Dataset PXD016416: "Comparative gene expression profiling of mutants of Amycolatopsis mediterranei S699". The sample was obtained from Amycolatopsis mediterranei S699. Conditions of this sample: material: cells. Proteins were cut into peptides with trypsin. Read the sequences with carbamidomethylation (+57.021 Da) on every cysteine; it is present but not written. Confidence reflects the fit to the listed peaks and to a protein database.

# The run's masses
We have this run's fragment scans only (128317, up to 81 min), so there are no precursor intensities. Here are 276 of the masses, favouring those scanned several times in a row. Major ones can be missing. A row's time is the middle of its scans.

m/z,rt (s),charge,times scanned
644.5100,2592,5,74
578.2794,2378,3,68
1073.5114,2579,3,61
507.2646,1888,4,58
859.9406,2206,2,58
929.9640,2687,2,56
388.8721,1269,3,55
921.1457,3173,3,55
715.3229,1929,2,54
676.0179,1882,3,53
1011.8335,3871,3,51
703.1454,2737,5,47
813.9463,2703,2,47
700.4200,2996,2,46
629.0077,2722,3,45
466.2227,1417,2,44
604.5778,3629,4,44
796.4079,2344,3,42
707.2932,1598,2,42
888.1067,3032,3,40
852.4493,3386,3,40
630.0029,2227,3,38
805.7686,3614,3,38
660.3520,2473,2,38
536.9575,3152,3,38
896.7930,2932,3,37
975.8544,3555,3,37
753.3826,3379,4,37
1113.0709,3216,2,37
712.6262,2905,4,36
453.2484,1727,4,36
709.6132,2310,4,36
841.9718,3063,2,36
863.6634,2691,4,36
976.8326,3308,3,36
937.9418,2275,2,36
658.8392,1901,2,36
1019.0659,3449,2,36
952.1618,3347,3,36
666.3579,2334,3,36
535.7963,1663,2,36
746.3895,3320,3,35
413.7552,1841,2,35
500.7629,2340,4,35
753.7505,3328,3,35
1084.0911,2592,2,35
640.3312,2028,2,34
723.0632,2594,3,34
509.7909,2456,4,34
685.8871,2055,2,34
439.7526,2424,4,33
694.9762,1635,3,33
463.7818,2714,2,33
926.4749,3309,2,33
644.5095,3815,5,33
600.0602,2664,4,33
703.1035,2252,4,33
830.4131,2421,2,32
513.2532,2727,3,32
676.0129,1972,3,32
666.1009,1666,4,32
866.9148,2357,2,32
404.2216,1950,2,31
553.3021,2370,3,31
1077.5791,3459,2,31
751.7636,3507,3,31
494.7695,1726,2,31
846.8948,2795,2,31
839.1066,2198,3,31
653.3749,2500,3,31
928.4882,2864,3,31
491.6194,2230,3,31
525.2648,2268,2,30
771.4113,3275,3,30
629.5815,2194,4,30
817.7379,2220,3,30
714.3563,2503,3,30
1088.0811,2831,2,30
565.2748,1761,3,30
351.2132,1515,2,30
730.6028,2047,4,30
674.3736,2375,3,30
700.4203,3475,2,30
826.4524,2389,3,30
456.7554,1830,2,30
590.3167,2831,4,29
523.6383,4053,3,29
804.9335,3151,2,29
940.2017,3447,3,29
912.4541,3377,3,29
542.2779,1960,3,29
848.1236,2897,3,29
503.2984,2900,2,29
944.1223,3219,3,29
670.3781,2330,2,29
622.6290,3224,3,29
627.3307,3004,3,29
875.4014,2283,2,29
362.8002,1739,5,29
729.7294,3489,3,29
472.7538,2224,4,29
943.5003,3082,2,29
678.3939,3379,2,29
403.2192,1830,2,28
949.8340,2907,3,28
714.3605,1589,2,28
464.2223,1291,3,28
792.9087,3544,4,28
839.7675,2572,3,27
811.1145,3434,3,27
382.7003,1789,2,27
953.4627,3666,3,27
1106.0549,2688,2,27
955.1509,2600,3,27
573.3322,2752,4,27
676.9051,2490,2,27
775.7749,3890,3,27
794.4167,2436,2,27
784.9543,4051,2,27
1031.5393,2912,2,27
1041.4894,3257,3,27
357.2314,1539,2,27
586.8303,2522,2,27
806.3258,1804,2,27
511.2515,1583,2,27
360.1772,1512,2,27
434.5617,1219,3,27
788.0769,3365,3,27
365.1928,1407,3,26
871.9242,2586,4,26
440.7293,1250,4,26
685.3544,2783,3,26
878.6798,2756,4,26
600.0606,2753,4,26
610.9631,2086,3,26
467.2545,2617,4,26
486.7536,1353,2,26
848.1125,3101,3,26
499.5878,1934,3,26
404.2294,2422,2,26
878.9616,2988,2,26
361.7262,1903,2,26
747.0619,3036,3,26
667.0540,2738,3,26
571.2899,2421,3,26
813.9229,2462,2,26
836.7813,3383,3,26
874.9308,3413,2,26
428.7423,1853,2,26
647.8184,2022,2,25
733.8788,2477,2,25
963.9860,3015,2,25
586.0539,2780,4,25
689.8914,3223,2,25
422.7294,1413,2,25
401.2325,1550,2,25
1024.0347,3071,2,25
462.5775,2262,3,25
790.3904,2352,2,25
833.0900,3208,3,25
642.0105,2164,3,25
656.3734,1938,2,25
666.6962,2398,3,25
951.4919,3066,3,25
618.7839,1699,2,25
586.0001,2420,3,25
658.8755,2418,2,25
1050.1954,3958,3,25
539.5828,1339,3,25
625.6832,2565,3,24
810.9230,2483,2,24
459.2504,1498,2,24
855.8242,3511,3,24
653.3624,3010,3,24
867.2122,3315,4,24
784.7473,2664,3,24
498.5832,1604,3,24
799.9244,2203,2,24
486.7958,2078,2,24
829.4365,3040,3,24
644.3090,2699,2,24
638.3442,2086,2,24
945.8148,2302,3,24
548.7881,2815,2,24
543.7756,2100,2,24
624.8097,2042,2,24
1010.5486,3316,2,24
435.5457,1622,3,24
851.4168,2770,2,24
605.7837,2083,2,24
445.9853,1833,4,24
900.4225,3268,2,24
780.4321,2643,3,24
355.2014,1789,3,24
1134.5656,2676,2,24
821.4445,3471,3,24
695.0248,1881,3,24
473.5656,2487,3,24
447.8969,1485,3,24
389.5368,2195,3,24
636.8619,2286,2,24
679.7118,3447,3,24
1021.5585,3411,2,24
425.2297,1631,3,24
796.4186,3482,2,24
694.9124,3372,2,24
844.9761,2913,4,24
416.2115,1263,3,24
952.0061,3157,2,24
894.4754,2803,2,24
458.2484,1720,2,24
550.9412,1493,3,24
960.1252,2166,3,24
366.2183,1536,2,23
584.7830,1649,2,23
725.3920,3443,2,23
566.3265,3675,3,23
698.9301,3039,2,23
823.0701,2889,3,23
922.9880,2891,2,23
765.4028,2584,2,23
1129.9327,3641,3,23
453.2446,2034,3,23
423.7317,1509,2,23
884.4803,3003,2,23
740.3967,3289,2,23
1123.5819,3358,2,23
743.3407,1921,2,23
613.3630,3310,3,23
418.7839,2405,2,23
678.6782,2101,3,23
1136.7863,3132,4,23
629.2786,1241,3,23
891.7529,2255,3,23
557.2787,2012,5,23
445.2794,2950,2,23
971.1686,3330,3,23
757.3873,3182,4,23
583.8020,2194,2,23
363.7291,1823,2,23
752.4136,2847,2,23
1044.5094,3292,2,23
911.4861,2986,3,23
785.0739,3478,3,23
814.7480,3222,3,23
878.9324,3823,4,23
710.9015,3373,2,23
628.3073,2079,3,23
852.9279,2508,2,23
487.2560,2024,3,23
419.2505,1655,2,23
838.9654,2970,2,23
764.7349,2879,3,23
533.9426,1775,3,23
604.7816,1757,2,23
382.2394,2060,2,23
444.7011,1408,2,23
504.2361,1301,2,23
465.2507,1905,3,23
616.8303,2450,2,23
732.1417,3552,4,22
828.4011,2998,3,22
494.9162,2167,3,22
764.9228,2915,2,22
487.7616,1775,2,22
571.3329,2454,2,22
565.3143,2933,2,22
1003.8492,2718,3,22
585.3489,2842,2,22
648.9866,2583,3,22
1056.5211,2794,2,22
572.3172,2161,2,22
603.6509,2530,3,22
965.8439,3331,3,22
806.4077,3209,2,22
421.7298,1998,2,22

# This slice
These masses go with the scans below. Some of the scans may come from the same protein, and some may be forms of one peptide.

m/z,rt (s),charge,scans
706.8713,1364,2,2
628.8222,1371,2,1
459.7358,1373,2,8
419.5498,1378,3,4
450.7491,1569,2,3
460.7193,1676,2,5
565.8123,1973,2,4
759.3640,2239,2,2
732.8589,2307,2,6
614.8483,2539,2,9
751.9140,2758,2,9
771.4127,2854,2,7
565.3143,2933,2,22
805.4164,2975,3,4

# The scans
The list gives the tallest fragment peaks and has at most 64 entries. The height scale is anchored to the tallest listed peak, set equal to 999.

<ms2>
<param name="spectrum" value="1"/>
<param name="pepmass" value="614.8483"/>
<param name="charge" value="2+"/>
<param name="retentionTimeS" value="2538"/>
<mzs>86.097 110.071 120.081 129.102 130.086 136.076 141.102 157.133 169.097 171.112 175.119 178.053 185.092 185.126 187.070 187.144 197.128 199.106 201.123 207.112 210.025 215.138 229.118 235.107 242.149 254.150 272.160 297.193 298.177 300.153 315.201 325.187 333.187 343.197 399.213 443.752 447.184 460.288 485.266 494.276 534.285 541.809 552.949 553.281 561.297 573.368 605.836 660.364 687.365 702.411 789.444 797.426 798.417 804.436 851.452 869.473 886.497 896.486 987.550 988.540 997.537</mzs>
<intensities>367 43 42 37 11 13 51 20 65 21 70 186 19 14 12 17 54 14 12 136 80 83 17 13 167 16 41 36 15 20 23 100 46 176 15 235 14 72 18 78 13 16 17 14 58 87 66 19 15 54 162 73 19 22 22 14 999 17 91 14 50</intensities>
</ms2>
Candidates: {"AGLTPSELATLR": 0.99}
Protein: histidine kinase (RAM_12665, A0A9R0U7W1)
Identified fragments: 175.119 = y1 | 460.288 = y4 | 573.368 = y5 | 702.411 = y6 | 789.444 = y7 | 886.497 = y8 | 443.752 = y8++ | 987.550 = y9 | 494.276 = y9++ | 242.149 = b3 | 343.197 = b4 | 869.473 = y8-NH3 | 485.266 = y9-H2O++ | 541.809 = y10-H2O++ | 325.187 = b4-H2O | 315.201 = a4 | 605.836 = p-H2O++ | 171.112 = int. GL | 185.092 = int. PS | 187.144 = int. LT-CO | 197.128 = int. LT-H2O | 199.106 = int. TP | 215.138 = int. LT | 254.150 = int. GLT-H2O | 272.160 = int. GLT | 86.097 = imm. L/I
Another precursor seems to contribute: IAPAYDNVTVHVLDASR, 3+, precursor 614.32. Ions: 185.126 = b2 | 333.187 = y3 | 561.297 = y5 | 660.364 = y6 | 797.426 = y7 | 997.537 = y9

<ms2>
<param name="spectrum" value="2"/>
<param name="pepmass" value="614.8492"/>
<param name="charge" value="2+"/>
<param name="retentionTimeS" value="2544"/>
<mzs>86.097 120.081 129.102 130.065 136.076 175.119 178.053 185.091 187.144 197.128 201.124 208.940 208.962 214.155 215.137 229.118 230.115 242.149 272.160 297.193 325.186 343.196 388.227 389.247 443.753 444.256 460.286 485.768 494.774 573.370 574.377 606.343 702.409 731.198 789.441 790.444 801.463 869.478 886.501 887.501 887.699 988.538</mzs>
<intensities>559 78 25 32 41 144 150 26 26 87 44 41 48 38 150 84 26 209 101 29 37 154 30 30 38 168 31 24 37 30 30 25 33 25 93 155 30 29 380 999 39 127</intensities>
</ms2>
The same precursor as scan 1 and at about the same time. Recurring here: scan 1's b4, y1, y4, y5, y6, y7, y8 and y8++.
Candidates: {"AGLTPSELATLR": 0.99}
Protein: histidine kinase (RAM_12665, A0A9R0U7W1)
Identified fragments: 175.119 = y1 | 389.247 = y3 | 460.286 = y4 | 573.370 = y5 | 702.409 = y6 | 789.441 = y7 | 886.501 = y8 | 443.753 = y8++ | 242.149 = b3 | 343.196 = b4 | 869.478 = y8-NH3 | 485.768 = y9-NH3++ | 325.186 = b4-H2O | 214.155 = a3 | 606.343 = p-NH3++ | 185.091 = int. PS | 187.144 = int. LT-CO | 197.128 = int. LT-H2O | 215.137 = int. LT | 272.160 = int. GLT | 86.097 = imm. L/I

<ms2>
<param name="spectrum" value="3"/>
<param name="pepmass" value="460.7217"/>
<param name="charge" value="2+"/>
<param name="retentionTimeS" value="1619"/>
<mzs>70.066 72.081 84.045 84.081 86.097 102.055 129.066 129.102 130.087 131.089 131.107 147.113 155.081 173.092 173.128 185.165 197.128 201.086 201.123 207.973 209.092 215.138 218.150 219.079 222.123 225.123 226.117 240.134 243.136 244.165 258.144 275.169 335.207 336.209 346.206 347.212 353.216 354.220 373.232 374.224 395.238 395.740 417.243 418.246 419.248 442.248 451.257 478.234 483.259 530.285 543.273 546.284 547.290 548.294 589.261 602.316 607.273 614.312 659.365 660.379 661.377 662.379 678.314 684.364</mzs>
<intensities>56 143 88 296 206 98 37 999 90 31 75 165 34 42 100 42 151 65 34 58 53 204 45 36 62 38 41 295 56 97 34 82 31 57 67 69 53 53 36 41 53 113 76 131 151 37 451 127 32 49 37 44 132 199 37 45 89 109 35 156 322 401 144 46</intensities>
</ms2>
Candidates: {"ELAESM(+15.99)PK": 0.80}
Protein: Peptide ABC transporter ATPase (RAM_47540, A0A9R0P7S6), if the peptide is right
Identified fragments: 147.113 = y1 | 244.165 = y2 | 478.234 = y4 | 607.273 = y5 | 678.314 = y6 | 243.136 = b2 | 129.102 = y1-H2O | 130.087 = y1-NH3 | 589.261 = y5-H2O | 614.312 = y6-CH4SO | 225.123 = b2-H2O | 102.055 = a1 | 215.138 = a2 | 70.066 = imm. P | 84.045 = imm. E-H2O | 84.081 = imm. K-NH3 | 86.097 = imm. L/I

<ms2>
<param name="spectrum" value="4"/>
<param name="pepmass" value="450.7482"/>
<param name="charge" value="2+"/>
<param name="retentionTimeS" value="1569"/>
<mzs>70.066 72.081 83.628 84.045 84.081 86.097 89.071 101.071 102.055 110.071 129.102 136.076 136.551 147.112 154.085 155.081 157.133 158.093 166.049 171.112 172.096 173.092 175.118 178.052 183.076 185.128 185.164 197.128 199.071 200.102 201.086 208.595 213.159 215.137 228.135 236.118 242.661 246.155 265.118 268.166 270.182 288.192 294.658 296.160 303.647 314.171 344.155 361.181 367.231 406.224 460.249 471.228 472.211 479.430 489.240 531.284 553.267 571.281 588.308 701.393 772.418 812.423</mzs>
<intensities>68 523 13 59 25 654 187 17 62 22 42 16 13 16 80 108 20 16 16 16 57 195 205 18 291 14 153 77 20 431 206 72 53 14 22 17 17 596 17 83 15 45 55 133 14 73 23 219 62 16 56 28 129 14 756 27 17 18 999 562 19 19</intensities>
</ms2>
Candidates: {"AQIGAVADR": 0.98}
Protein: histidine kinase (RAM_12665, A0A9R0U7W1)
Identified fragments: 175.118 = y1 | 361.181 = y3 | 460.249 = y4 | 531.284 = y5 | 588.308 = y6 | 294.658 = y6++ | 701.393 = y7 | 200.102 = b2 | 158.093 = y1-NH3 | 344.155 = y3-NH3 | 571.281 = y6-NH3 | 812.423 = y8-NH3 | 406.224 = y8-H2O++ | 183.076 = b2-NH3 | 296.160 = b3-NH3 | 171.112 = int. IG | 228.135 = int. GAV | 72.081 = imm. V | 84.045 = imm. Q-NH3 | 86.097 = imm. L/I | 101.071 = imm. Q

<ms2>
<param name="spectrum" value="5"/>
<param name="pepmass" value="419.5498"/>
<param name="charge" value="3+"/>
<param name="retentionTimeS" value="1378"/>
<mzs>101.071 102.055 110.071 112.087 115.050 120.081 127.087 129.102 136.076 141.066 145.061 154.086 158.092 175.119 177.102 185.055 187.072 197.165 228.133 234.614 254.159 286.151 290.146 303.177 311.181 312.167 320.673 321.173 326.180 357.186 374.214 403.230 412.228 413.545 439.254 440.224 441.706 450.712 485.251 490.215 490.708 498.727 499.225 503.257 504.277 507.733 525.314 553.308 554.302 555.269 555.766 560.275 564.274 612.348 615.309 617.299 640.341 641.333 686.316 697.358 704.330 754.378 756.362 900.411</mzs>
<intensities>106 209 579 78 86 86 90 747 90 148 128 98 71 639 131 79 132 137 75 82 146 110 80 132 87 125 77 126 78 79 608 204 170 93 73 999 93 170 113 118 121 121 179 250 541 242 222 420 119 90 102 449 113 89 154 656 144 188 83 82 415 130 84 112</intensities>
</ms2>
Candidates: {"RPGELSGGEAQR": 0.99}
Protein: Peptide ABC transporter ATPase (RAM_47540, A0A9R0P7S6)
Identified fragments: 175.119 = y1 | 303.177 = y2 | 374.214 = y3 | 503.257 = y4 | 560.275 = y5 | 617.299 = y6 | 704.330 = y7 | 254.159 = b2 | 311.181 = b3 | 440.224 = b4 | 553.308 = b5 | 640.341 = b6 | 320.673 = b6++ | 697.358 = b7 | 754.378 = b8 | 158.092 = y1-NH3 | 286.151 = y2-NH3 | 357.186 = y3-NH3 | 485.251 = y4-H2O | 686.316 = y7-H2O | 412.228 = a4 | 525.314 = a5 | 612.348 = a6 | 413.545 = p-H2O+++ | 115.050 = int. GG | 145.061 = int. SG | 187.072 = int. GE | 101.071 = imm. Q | 102.055 = imm. E | 112.087 = imm. R-NH3
Another precursor seems to contribute: KLNGSDHTLDR, 3+, precursor 419.22. Ions: 290.146 = y2 | 403.230 = y3 | 504.277 = y4 | 615.309 = b6 | 641.333 = y5 | 756.362 = y6 | 900.411 = y8

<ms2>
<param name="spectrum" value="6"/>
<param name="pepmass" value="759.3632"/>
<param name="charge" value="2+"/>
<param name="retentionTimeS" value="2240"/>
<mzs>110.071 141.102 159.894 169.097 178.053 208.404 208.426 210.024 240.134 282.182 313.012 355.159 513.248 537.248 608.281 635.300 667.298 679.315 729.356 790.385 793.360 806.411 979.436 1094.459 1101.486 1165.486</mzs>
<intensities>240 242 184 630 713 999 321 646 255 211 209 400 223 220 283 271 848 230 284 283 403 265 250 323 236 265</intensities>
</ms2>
Candidates: {"ALPAADWNAASGAM(+15.99)R": 0.99}
Protein: histidine kinase (RAM_12665, A0A9R0U7W1)
Identified fragments: 537.248 = y5 | 608.281 = y6 | 679.315 = y7 | 793.360 = y8 | 979.436 = y9 | 1094.459 = y10 | 1165.486 = y11 | 667.298 = y13++ | 282.182 = b3 | 729.356 = y8-CH4SO | 635.300 = y13-CH4SO++ | 240.134 = int. PAA | 355.159 = int. PAAD

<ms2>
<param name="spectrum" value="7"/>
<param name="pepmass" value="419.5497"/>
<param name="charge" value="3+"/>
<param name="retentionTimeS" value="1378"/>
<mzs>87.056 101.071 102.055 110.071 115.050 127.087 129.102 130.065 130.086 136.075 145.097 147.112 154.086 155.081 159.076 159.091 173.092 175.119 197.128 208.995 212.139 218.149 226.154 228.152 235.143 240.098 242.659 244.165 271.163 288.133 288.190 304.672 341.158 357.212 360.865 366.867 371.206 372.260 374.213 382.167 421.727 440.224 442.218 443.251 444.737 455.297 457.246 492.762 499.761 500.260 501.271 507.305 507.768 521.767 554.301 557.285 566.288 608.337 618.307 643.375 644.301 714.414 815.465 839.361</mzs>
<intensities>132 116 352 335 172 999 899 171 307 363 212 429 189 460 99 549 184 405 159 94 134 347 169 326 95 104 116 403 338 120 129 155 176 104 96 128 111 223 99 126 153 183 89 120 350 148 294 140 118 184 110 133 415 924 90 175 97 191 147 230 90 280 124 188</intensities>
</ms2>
The same precursor as scan 5 and at about the same time. Recurring here: scan 5's b4, y1 and y3.
Candidates: {"RPGELSGGEAQR": 0.90}
Protein: Peptide ABC transporter ATPase (RAM_47540, A0A9R0P7S6)
Identified fragments: 175.119 = y1 | 374.213 = y3 | 440.224 = b4 | 442.218 = b9++ | 101.071 = imm. Q | 102.055 = imm. E

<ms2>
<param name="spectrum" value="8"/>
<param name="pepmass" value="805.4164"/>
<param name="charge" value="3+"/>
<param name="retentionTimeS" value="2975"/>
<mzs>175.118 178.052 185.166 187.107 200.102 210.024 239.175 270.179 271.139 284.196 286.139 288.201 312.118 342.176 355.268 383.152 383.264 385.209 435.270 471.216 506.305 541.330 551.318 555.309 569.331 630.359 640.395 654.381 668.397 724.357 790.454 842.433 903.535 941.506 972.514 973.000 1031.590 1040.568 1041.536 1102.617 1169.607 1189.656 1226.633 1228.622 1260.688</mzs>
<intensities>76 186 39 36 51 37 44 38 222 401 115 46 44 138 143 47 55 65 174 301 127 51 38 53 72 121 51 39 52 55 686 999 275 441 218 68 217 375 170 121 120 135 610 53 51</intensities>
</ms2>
Candidates: {"AAQAEPGVSGAGGTASAQLGNLAFLR": 0.99}
Protein: histidine kinase (RAM_12665, A0A9R0U7W1)
Identified fragments: 175.118 = y1 | 288.201 = y2 | 435.270 = y3 | 506.305 = y4 | 790.454 = y7 | 903.535 = y8 | 1031.590 = y9 | 1102.617 = y10 | 1189.656 = y11 | 1260.688 = y12 | 972.514 = y21++ | 271.139 = b3 | 342.176 = b4 | 471.216 = b5 | 724.357 = b8
Another precursor seems to contribute: LGLVGEVVPDAELAAR, 2+, precursor 804.95. Ions: 284.196 = b3 | 383.264 = b4 | 668.397 = b7 | 842.433 = y8 | 1040.568 = y10 | 1169.607 = y11 | 1226.633 = y12

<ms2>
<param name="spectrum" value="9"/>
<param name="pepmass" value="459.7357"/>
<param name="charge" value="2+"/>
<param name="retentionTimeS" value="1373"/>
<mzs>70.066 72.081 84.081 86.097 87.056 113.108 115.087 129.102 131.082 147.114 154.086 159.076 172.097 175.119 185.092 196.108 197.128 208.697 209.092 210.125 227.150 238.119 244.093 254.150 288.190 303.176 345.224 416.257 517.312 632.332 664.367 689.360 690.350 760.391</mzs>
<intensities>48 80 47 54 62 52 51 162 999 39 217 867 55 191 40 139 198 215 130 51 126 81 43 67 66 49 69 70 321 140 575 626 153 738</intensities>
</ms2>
Candidates: {"SAAGDTLQR": 0.99}
Protein: histidine kinase (RAM_12665, A0A9R0U7W1)
Identified fragments: 175.119 = y1 | 303.176 = y2 | 416.257 = y3 | 517.312 = y4 | 632.332 = y5 | 689.360 = y6 | 760.391 = y7 | 159.076 = b2 | 131.082 = a2 | 244.093 = int. AGD | 86.097 = imm. L/I

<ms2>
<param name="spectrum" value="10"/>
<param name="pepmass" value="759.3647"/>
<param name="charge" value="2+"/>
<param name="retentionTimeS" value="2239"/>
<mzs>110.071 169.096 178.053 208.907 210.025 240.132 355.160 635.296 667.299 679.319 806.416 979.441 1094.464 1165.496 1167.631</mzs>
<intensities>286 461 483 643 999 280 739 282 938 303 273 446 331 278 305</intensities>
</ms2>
Same precursor as scan 6 and at about the same time. Recurring here: scan 6's y7, y9, y10, y11 and y13++.
Candidates: {"ALPAADWNAASGAM(+15.99)R": 0.90}
Protein: histidine kinase (RAM_12665, A0A9R0U7W1)
Identified fragments: 679.319 = y7 | 979.441 = y9 | 1094.464 = y10 | 1165.496 = y11 | 667.299 = y13++ | 635.296 = y13-CH4SO++ | 240.132 = int. PAA | 355.160 = int. PAAD

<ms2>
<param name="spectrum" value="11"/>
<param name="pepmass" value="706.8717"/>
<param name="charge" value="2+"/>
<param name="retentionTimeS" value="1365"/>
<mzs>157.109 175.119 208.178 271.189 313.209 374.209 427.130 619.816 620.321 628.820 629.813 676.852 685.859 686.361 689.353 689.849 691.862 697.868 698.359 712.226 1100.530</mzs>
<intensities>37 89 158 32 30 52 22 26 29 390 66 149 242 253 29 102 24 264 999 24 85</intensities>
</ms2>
Candidates: {"RRPGELSGGEAQR": 0.90}
Protein: Peptide ABC transporter ATPase (RAM_47540, A0A9R0P7S6)
Identified fragments: 175.119 = y1 | 374.209 = y3 | 1100.530 = y11 | 628.820 = y12++ | 313.209 = b2 | 619.816 = b12++ | 157.109 = y1-H2O | 697.868 = p-H2O++ | 698.359 = p-NH3++ | 620.321 = b12++ isotope

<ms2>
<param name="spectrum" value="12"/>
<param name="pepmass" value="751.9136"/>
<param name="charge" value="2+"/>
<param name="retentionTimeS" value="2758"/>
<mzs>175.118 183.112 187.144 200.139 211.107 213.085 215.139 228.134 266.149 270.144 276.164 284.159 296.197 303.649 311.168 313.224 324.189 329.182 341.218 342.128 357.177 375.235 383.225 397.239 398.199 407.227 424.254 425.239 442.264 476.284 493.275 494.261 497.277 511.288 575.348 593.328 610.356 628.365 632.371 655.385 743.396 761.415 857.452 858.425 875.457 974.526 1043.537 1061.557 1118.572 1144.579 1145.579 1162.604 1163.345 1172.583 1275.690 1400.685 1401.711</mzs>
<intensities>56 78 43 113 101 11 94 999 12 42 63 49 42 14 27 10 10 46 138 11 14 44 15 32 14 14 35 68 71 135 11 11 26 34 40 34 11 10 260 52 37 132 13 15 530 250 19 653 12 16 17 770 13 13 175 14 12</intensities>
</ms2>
Candidates: no peptide assigned

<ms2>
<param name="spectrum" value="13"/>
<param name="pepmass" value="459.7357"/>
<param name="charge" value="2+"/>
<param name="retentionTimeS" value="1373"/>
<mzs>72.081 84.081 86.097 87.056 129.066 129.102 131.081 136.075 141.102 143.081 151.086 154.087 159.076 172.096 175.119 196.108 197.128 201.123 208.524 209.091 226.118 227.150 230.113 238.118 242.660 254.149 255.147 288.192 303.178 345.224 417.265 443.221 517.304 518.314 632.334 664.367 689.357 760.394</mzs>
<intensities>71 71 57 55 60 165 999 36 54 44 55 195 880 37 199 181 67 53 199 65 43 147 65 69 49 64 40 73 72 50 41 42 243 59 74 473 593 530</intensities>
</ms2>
Same precursor as scan 9 and at about the same time. The peaks in common include scan 9's b2, y1, y2, y4, y5, y6 and y7.
Candidates: {"SAAGDTLQR": 0.99}
Protein: histidine kinase (RAM_12665, A0A9R0U7W1)
Identified fragments: 175.119 = y1 | 303.178 = y2 | 517.304 = y4 | 632.334 = y5 | 689.357 = y6 | 760.394 = y7 | 159.076 = b2 | 230.113 = b3 | 131.081 = a2 | 129.066 = int. AG | 143.081 = int. AA | 86.097 = imm. L/I

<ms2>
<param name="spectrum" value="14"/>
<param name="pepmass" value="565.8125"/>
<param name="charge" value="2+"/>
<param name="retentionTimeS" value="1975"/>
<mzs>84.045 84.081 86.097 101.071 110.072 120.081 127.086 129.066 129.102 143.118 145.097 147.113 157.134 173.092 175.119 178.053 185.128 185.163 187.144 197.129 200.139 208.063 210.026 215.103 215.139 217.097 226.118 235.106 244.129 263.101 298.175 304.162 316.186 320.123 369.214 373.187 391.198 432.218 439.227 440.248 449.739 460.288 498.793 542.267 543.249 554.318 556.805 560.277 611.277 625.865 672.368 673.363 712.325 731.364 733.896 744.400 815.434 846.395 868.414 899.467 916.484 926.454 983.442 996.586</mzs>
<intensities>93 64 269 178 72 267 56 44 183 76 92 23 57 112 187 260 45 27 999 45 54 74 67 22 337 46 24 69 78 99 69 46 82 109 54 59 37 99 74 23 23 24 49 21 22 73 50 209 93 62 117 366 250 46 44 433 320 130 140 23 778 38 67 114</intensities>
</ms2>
Candidates: {"TLTAALQQER": 0.99}
Protein: histidine kinase (RAM_12665, A0A9R0U7W1)
Identified fragments: 175.119 = y1 | 304.162 = y2 | 432.218 = y3 | 560.277 = y4 | 673.363 = y5 | 744.400 = y6 | 815.434 = y7 | 916.484 = y8 | 215.139 = b2 | 316.186 = b3 | 542.267 = y4-H2O | 543.249 = y4-NH3 | 449.739 = y8-H2O++ | 197.129 = b2-H2O | 298.175 = b3-H2O | 369.214 = b4-H2O | 440.248 = b5-H2O | 187.144 = a2 | 556.805 = p-H2O++ | 145.097 = int. TA-CO | 157.134 = int. AL-CO | 173.092 = int. TA | 185.128 = int. AL | 226.118 = int. TAA-H2O | 244.129 = int. TAA | 84.045 = imm. E-H2O | 86.097 = imm. L/I | 101.071 = imm. Q

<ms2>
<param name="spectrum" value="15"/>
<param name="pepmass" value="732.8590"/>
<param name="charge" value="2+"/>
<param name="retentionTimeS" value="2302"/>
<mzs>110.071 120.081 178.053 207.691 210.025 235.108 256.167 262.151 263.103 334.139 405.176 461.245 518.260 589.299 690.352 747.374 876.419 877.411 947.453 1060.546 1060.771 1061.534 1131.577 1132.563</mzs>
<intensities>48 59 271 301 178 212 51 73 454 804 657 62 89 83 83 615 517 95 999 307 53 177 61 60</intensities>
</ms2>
Candidates: {"DFAAIAEGTQAQSR": 0.99}
Protein: histidine kinase (RAM_12665, A0A9R0U7W1)
Identified fragments: 262.151 = y2 | 461.245 = y4 | 690.352 = y6 | 747.374 = y7 | 947.453 = y9 | 1060.546 = y10 | 1131.577 = y11 | 263.103 = b2 | 334.139 = b3 | 405.176 = b4 | 518.260 = b5 | 589.299 = b6 | 876.419 = b9 | 235.108 = a2 | 256.167 = int. AAI | 120.081 = imm. F

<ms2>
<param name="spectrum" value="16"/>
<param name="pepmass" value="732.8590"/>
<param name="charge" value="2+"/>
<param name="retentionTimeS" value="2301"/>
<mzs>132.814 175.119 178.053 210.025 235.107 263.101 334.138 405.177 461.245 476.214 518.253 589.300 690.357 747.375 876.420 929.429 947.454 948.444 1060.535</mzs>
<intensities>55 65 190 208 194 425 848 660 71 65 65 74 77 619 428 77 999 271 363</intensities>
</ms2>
The same precursor as scan 15 and at about the same time. The peaks in common include that scan's b5, b6, b9, y4, y6, y7, y9 and y10.
Candidates: {"DFAAIAEGTQAQSR": 0.99}
Protein: histidine kinase (RAM_12665, A0A9R0U7W1)
Identified fragments: 175.119 = y1 | 461.245 = y4 | 690.357 = y6 | 747.375 = y7 | 947.454 = y9 | 1060.535 = y10 | 263.101 = b2 | 334.138 = b3 | 405.177 = b4 | 518.253 = b5 | 589.300 = b6 | 876.420 = b9 | 929.429 = y9-H2O | 235.107 = a2

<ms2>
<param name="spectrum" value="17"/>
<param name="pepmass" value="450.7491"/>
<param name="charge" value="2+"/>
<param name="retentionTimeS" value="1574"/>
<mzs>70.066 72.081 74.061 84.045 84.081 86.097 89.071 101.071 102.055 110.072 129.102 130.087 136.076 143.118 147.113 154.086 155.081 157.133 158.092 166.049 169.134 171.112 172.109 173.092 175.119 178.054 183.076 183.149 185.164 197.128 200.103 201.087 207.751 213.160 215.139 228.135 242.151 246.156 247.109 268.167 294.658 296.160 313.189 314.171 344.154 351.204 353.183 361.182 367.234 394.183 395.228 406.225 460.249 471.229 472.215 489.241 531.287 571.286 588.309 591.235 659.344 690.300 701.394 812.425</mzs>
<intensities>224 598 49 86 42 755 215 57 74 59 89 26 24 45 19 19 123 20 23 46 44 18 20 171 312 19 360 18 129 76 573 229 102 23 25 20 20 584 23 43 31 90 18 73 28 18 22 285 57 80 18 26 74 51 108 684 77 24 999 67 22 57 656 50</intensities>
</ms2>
Same precursor as scan 4 and at about the same time. Recurring here: that scan's b2, y1, y3, y4, y5, y6, y6++ and y7.
Candidates: {"AQIGAVADR": 0.98}
Protein: histidine kinase (RAM_12665, A0A9R0U7W1)
Identified fragments: 175.119 = y1 | 361.182 = y3 | 460.249 = y4 | 531.287 = y5 | 588.309 = y6 | 294.658 = y6++ | 701.394 = y7 | 351.204 = y7++ | 200.103 = b2 | 313.189 = b3 | 158.092 = y1-NH3 | 344.154 = y3-NH3 | 571.286 = y6-NH3 | 812.425 = y8-NH3 | 406.225 = y8-H2O++ | 183.076 = b2-NH3 | 296.160 = b3-NH3 | 353.183 = b4-NH3 | 172.109 = a2 | 143.118 = int. IG-CO | 171.112 = int. IG | 228.135 = int. GAV | 242.151 = int. QI | 72.081 = imm. V | 84.045 = imm. Q-NH3 | 86.097 = imm. L/I | 101.071 = imm. Q

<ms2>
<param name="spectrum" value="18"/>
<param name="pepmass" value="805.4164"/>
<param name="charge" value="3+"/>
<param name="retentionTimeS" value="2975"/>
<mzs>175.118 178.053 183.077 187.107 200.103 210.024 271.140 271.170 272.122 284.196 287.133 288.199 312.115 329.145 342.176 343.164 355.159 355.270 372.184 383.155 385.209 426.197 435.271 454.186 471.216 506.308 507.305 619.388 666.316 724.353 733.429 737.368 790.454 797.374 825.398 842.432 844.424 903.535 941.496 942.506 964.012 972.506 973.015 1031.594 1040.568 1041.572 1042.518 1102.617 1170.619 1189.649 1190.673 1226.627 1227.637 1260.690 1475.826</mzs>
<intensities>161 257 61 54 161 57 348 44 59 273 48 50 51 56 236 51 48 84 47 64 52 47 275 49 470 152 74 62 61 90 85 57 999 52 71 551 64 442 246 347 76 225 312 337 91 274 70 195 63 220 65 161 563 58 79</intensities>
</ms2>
The same precursor as scan 8 and at about the same time. The peaks in common include that scan's y4, y7, y8, y9, y10, y11, y12 and y21++.
Candidates: {"AAQAEPGVSGAGGTASAQLGNLAFLR": 0.98}
Protein: histidine kinase (RAM_12665, A0A9R0U7W1)
Identified fragments: 175.118 = y1 | 288.199 = y2 | 435.271 = y3 | 506.308 = y4 | 619.388 = y5 | 733.429 = y6 | 790.454 = y7 | 903.535 = y8 | 1031.594 = y9 | 1102.617 = y10 | 1189.649 = y11 | 1260.690 = y12 | 1475.826 = y15 | 972.506 = y21++ | 271.140 = b3 | 342.176 = b4 | 471.216 = b5 | 724.353 = b8 | 271.170 = y2-NH3 | 964.012 = y21-NH3++ | 454.186 = b5-NH3 | 187.107 = int. VS | 200.103 = int. AQ | 287.133 = int. SAQ | 329.145 = int. QAE | 355.159 = int. AEPG | 426.197 = int. QAEP | 973.015 = y21++ isotope
Another precursor seems to contribute: LGLVGEVVPDAELAAR, 2+, precursor 804.95. Ions: 284.196 = b3 | 842.432 = y8 | 941.496 = y9 | 1040.568 = y10 | 1226.627 = y12

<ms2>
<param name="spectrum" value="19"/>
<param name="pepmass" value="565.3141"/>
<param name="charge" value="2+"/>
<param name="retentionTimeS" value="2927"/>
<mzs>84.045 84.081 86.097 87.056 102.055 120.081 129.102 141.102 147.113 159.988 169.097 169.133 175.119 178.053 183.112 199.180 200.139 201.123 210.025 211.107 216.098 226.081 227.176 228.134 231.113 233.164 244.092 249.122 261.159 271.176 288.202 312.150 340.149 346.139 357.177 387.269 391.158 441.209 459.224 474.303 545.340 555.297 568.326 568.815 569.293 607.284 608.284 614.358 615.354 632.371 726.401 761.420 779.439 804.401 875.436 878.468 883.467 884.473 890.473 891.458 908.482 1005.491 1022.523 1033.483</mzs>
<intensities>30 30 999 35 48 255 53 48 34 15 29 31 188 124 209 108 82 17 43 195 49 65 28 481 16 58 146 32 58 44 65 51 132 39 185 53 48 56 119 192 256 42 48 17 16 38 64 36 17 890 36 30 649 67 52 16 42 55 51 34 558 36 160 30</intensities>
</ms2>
Candidates: no reliable match

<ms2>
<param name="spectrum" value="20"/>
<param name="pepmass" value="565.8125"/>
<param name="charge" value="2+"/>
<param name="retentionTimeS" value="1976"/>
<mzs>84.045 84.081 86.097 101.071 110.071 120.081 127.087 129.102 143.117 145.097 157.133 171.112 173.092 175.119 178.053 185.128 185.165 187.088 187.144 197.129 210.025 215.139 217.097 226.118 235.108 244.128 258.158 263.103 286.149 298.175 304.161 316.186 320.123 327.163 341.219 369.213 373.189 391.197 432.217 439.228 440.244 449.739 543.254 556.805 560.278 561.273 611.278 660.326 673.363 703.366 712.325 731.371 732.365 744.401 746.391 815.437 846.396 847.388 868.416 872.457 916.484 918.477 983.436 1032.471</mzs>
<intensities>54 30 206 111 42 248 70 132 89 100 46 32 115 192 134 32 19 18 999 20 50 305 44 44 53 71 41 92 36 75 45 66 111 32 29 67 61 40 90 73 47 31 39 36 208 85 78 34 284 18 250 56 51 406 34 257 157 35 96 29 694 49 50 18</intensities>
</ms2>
Same precursor as scan 14 and at about the same time. Shared peaks include scan 14's y1, y2, y3, y4, y5, y6, y7 and y8.
Candidates: {"TLTAALQQER": 0.99}
Protein: histidine kinase (RAM_12665, A0A9R0U7W1)
Identified fragments: 175.119 = y1 | 304.161 = y2 | 432.217 = y3 | 560.278 = y4 | 673.363 = y5 | 744.401 = y6 | 815.437 = y7 | 916.484 = y8 | 215.139 = b2 | 316.186 = b3 | 286.149 = y2-H2O | 543.254 = y4-NH3 | 449.739 = y8-H2O++ | 197.129 = b2-H2O | 298.175 = b3-H2O | 369.213 = b4-H2O | 187.144 = a2 | 556.805 = p-H2O++ | 145.097 = int. TA-CO | 157.133 = int. AL-CO | 173.092 = int. TA | 185.128 = int. AL | 226.118 = int. TAA-H2O | 244.128 = int. TAA | 84.045 = imm. E-H2O | 86.097 = imm. L/I | 101.071 = imm. Q

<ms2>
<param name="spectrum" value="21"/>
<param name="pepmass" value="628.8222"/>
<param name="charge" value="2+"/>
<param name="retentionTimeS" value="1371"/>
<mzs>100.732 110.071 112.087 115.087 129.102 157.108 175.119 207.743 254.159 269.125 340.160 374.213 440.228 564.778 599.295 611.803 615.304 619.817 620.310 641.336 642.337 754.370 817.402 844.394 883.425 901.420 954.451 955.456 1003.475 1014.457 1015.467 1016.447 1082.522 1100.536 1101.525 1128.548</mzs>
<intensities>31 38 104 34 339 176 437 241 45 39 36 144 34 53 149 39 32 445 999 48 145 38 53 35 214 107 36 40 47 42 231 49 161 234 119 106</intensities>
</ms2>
Same neutral mass as scan 5, in a different charge state and at about the same time. The peaks in common include scan 5's b2, b4, b8, y1 and y3.
Candidates: {"RPGELSGGEAQR": 0.99}
Protein: Peptide ABC transporter ATPase (RAM_47540, A0A9R0P7S6)
Identified fragments: 175.119 = y1 | 374.213 = y3 | 817.402 = y8 | 1003.475 = y10 | 1100.536 = y11 | 254.159 = b2 | 440.228 = b4 | 754.370 = b8 | 883.425 = b9 | 954.451 = b10 | 1082.522 = b11 | 157.108 = y1-H2O | 599.295 = y6-H2O | 619.817 = p-H2O++ | 620.310 = p-NH3++ | 112.087 = imm. R-NH3 | 955.456 = b10 isotope

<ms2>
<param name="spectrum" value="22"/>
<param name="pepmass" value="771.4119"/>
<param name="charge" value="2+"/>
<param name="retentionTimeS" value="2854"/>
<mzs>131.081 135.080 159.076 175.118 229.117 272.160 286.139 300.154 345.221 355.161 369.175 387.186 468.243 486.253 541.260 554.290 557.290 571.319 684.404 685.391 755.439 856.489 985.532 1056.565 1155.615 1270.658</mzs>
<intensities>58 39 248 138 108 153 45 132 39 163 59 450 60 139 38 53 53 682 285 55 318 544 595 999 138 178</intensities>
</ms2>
Candidates: {"SALDVAETALPEAVR": 0.99}
Protein: histidine kinase (RAM_12665, A0A9R0U7W1)
Identified fragments: 175.118 = y1 | 345.221 = y3 | 571.319 = y5 | 684.404 = y6 | 755.439 = y7 | 856.489 = y8 | 985.532 = y9 | 1056.565 = y10 | 1270.658 = y12 | 159.076 = b2 | 272.160 = b3 | 387.186 = b4 | 486.253 = b5 | 557.290 = b6 | 554.290 = y5-NH3 | 369.175 = b4-H2O | 468.243 = b5-H2O | 131.081 = a2 | 229.117 = int. LD | 286.139 = int. DVA | 300.154 = int. ALD

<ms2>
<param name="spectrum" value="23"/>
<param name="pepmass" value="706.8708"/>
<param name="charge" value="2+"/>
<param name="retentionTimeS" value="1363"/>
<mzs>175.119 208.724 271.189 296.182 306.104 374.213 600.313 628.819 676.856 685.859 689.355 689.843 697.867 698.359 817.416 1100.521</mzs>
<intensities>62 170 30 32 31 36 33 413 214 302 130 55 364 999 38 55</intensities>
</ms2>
The same precursor as scan 11 and at about the same time. The peaks in common include scan 11's y1, y3, y11 and y12++.
Candidates: {"RRPGELSGGEAQR": 0.90}
Protein: Peptide ABC transporter ATPase (RAM_47540, A0A9R0P7S6)
Identified fragments: 175.119 = y1 | 374.213 = y3 | 817.416 = y8 | 1100.521 = y11 | 628.819 = y12++ | 296.182 = b2-NH3 | 697.867 = p-H2O++ | 698.359 = p-NH3++

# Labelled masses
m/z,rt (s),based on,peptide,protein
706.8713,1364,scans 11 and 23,RRPGELSGGEAQR,Peptide ABC transporter ATPase (A0A9R0P7S6)
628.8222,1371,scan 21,RPGELSGGEAQR,Peptide ABC transporter ATPase (A0A9R0P7S6)
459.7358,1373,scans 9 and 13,SAAGDTLQR,histidine kinase (A0A9R0U7W1)
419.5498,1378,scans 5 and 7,RPGELSGGEAQR,Peptide ABC transporter ATPase (A0A9R0P7S6)
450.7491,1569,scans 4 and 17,AQIGAVADR,histidine kinase (A0A9R0U7W1)
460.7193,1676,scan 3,ELAESM(+15.99)PK (uncertain),"Peptide ABC transporter ATPase (A0A9R0P7S6), if the peptide is right"
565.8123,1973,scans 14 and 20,TLTAALQQER,histidine kinase (A0A9R0U7W1)
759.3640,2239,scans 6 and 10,ALPAADWNAASGAM(+15.99)R,histidine kinase (A0A9R0U7W1)
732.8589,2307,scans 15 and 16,DFAAIAEGTQAQSR,histidine kinase (A0A9R0U7W1)
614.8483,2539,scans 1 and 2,AGLTPSELATLR,histidine kinase (A0A9R0U7W1)
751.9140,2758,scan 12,no label,-
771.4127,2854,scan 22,SALDVAETALPEAVR,histidine kinase (A0A9R0U7W1)
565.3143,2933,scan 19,no label,-
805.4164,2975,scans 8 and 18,AAQAEPGVSGAGGTASAQLGNLAFLR,histidine kinase (A0A9R0U7W1)

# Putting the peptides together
- Scans 1, 2, 4, 6, 8, 9, 10, 13, 14, 15, 16, 17, 18, 20 and 22: 8 peptides of histidine kinase (RAM_12665, A0A9R0U7W1). These scans cover residues 61-70, 109-134, 205-216, 231-253, 274-297 and 352-366 of its 1329 residues.
- Scans 5, 7, 11, 21 and 23: 2 peptides of Peptide ABC transporter ATPase (RAM_47540, A0A9R0P7S6). These scans cover residues 145-157 of its 233 residues. Scan 3 may belong here too.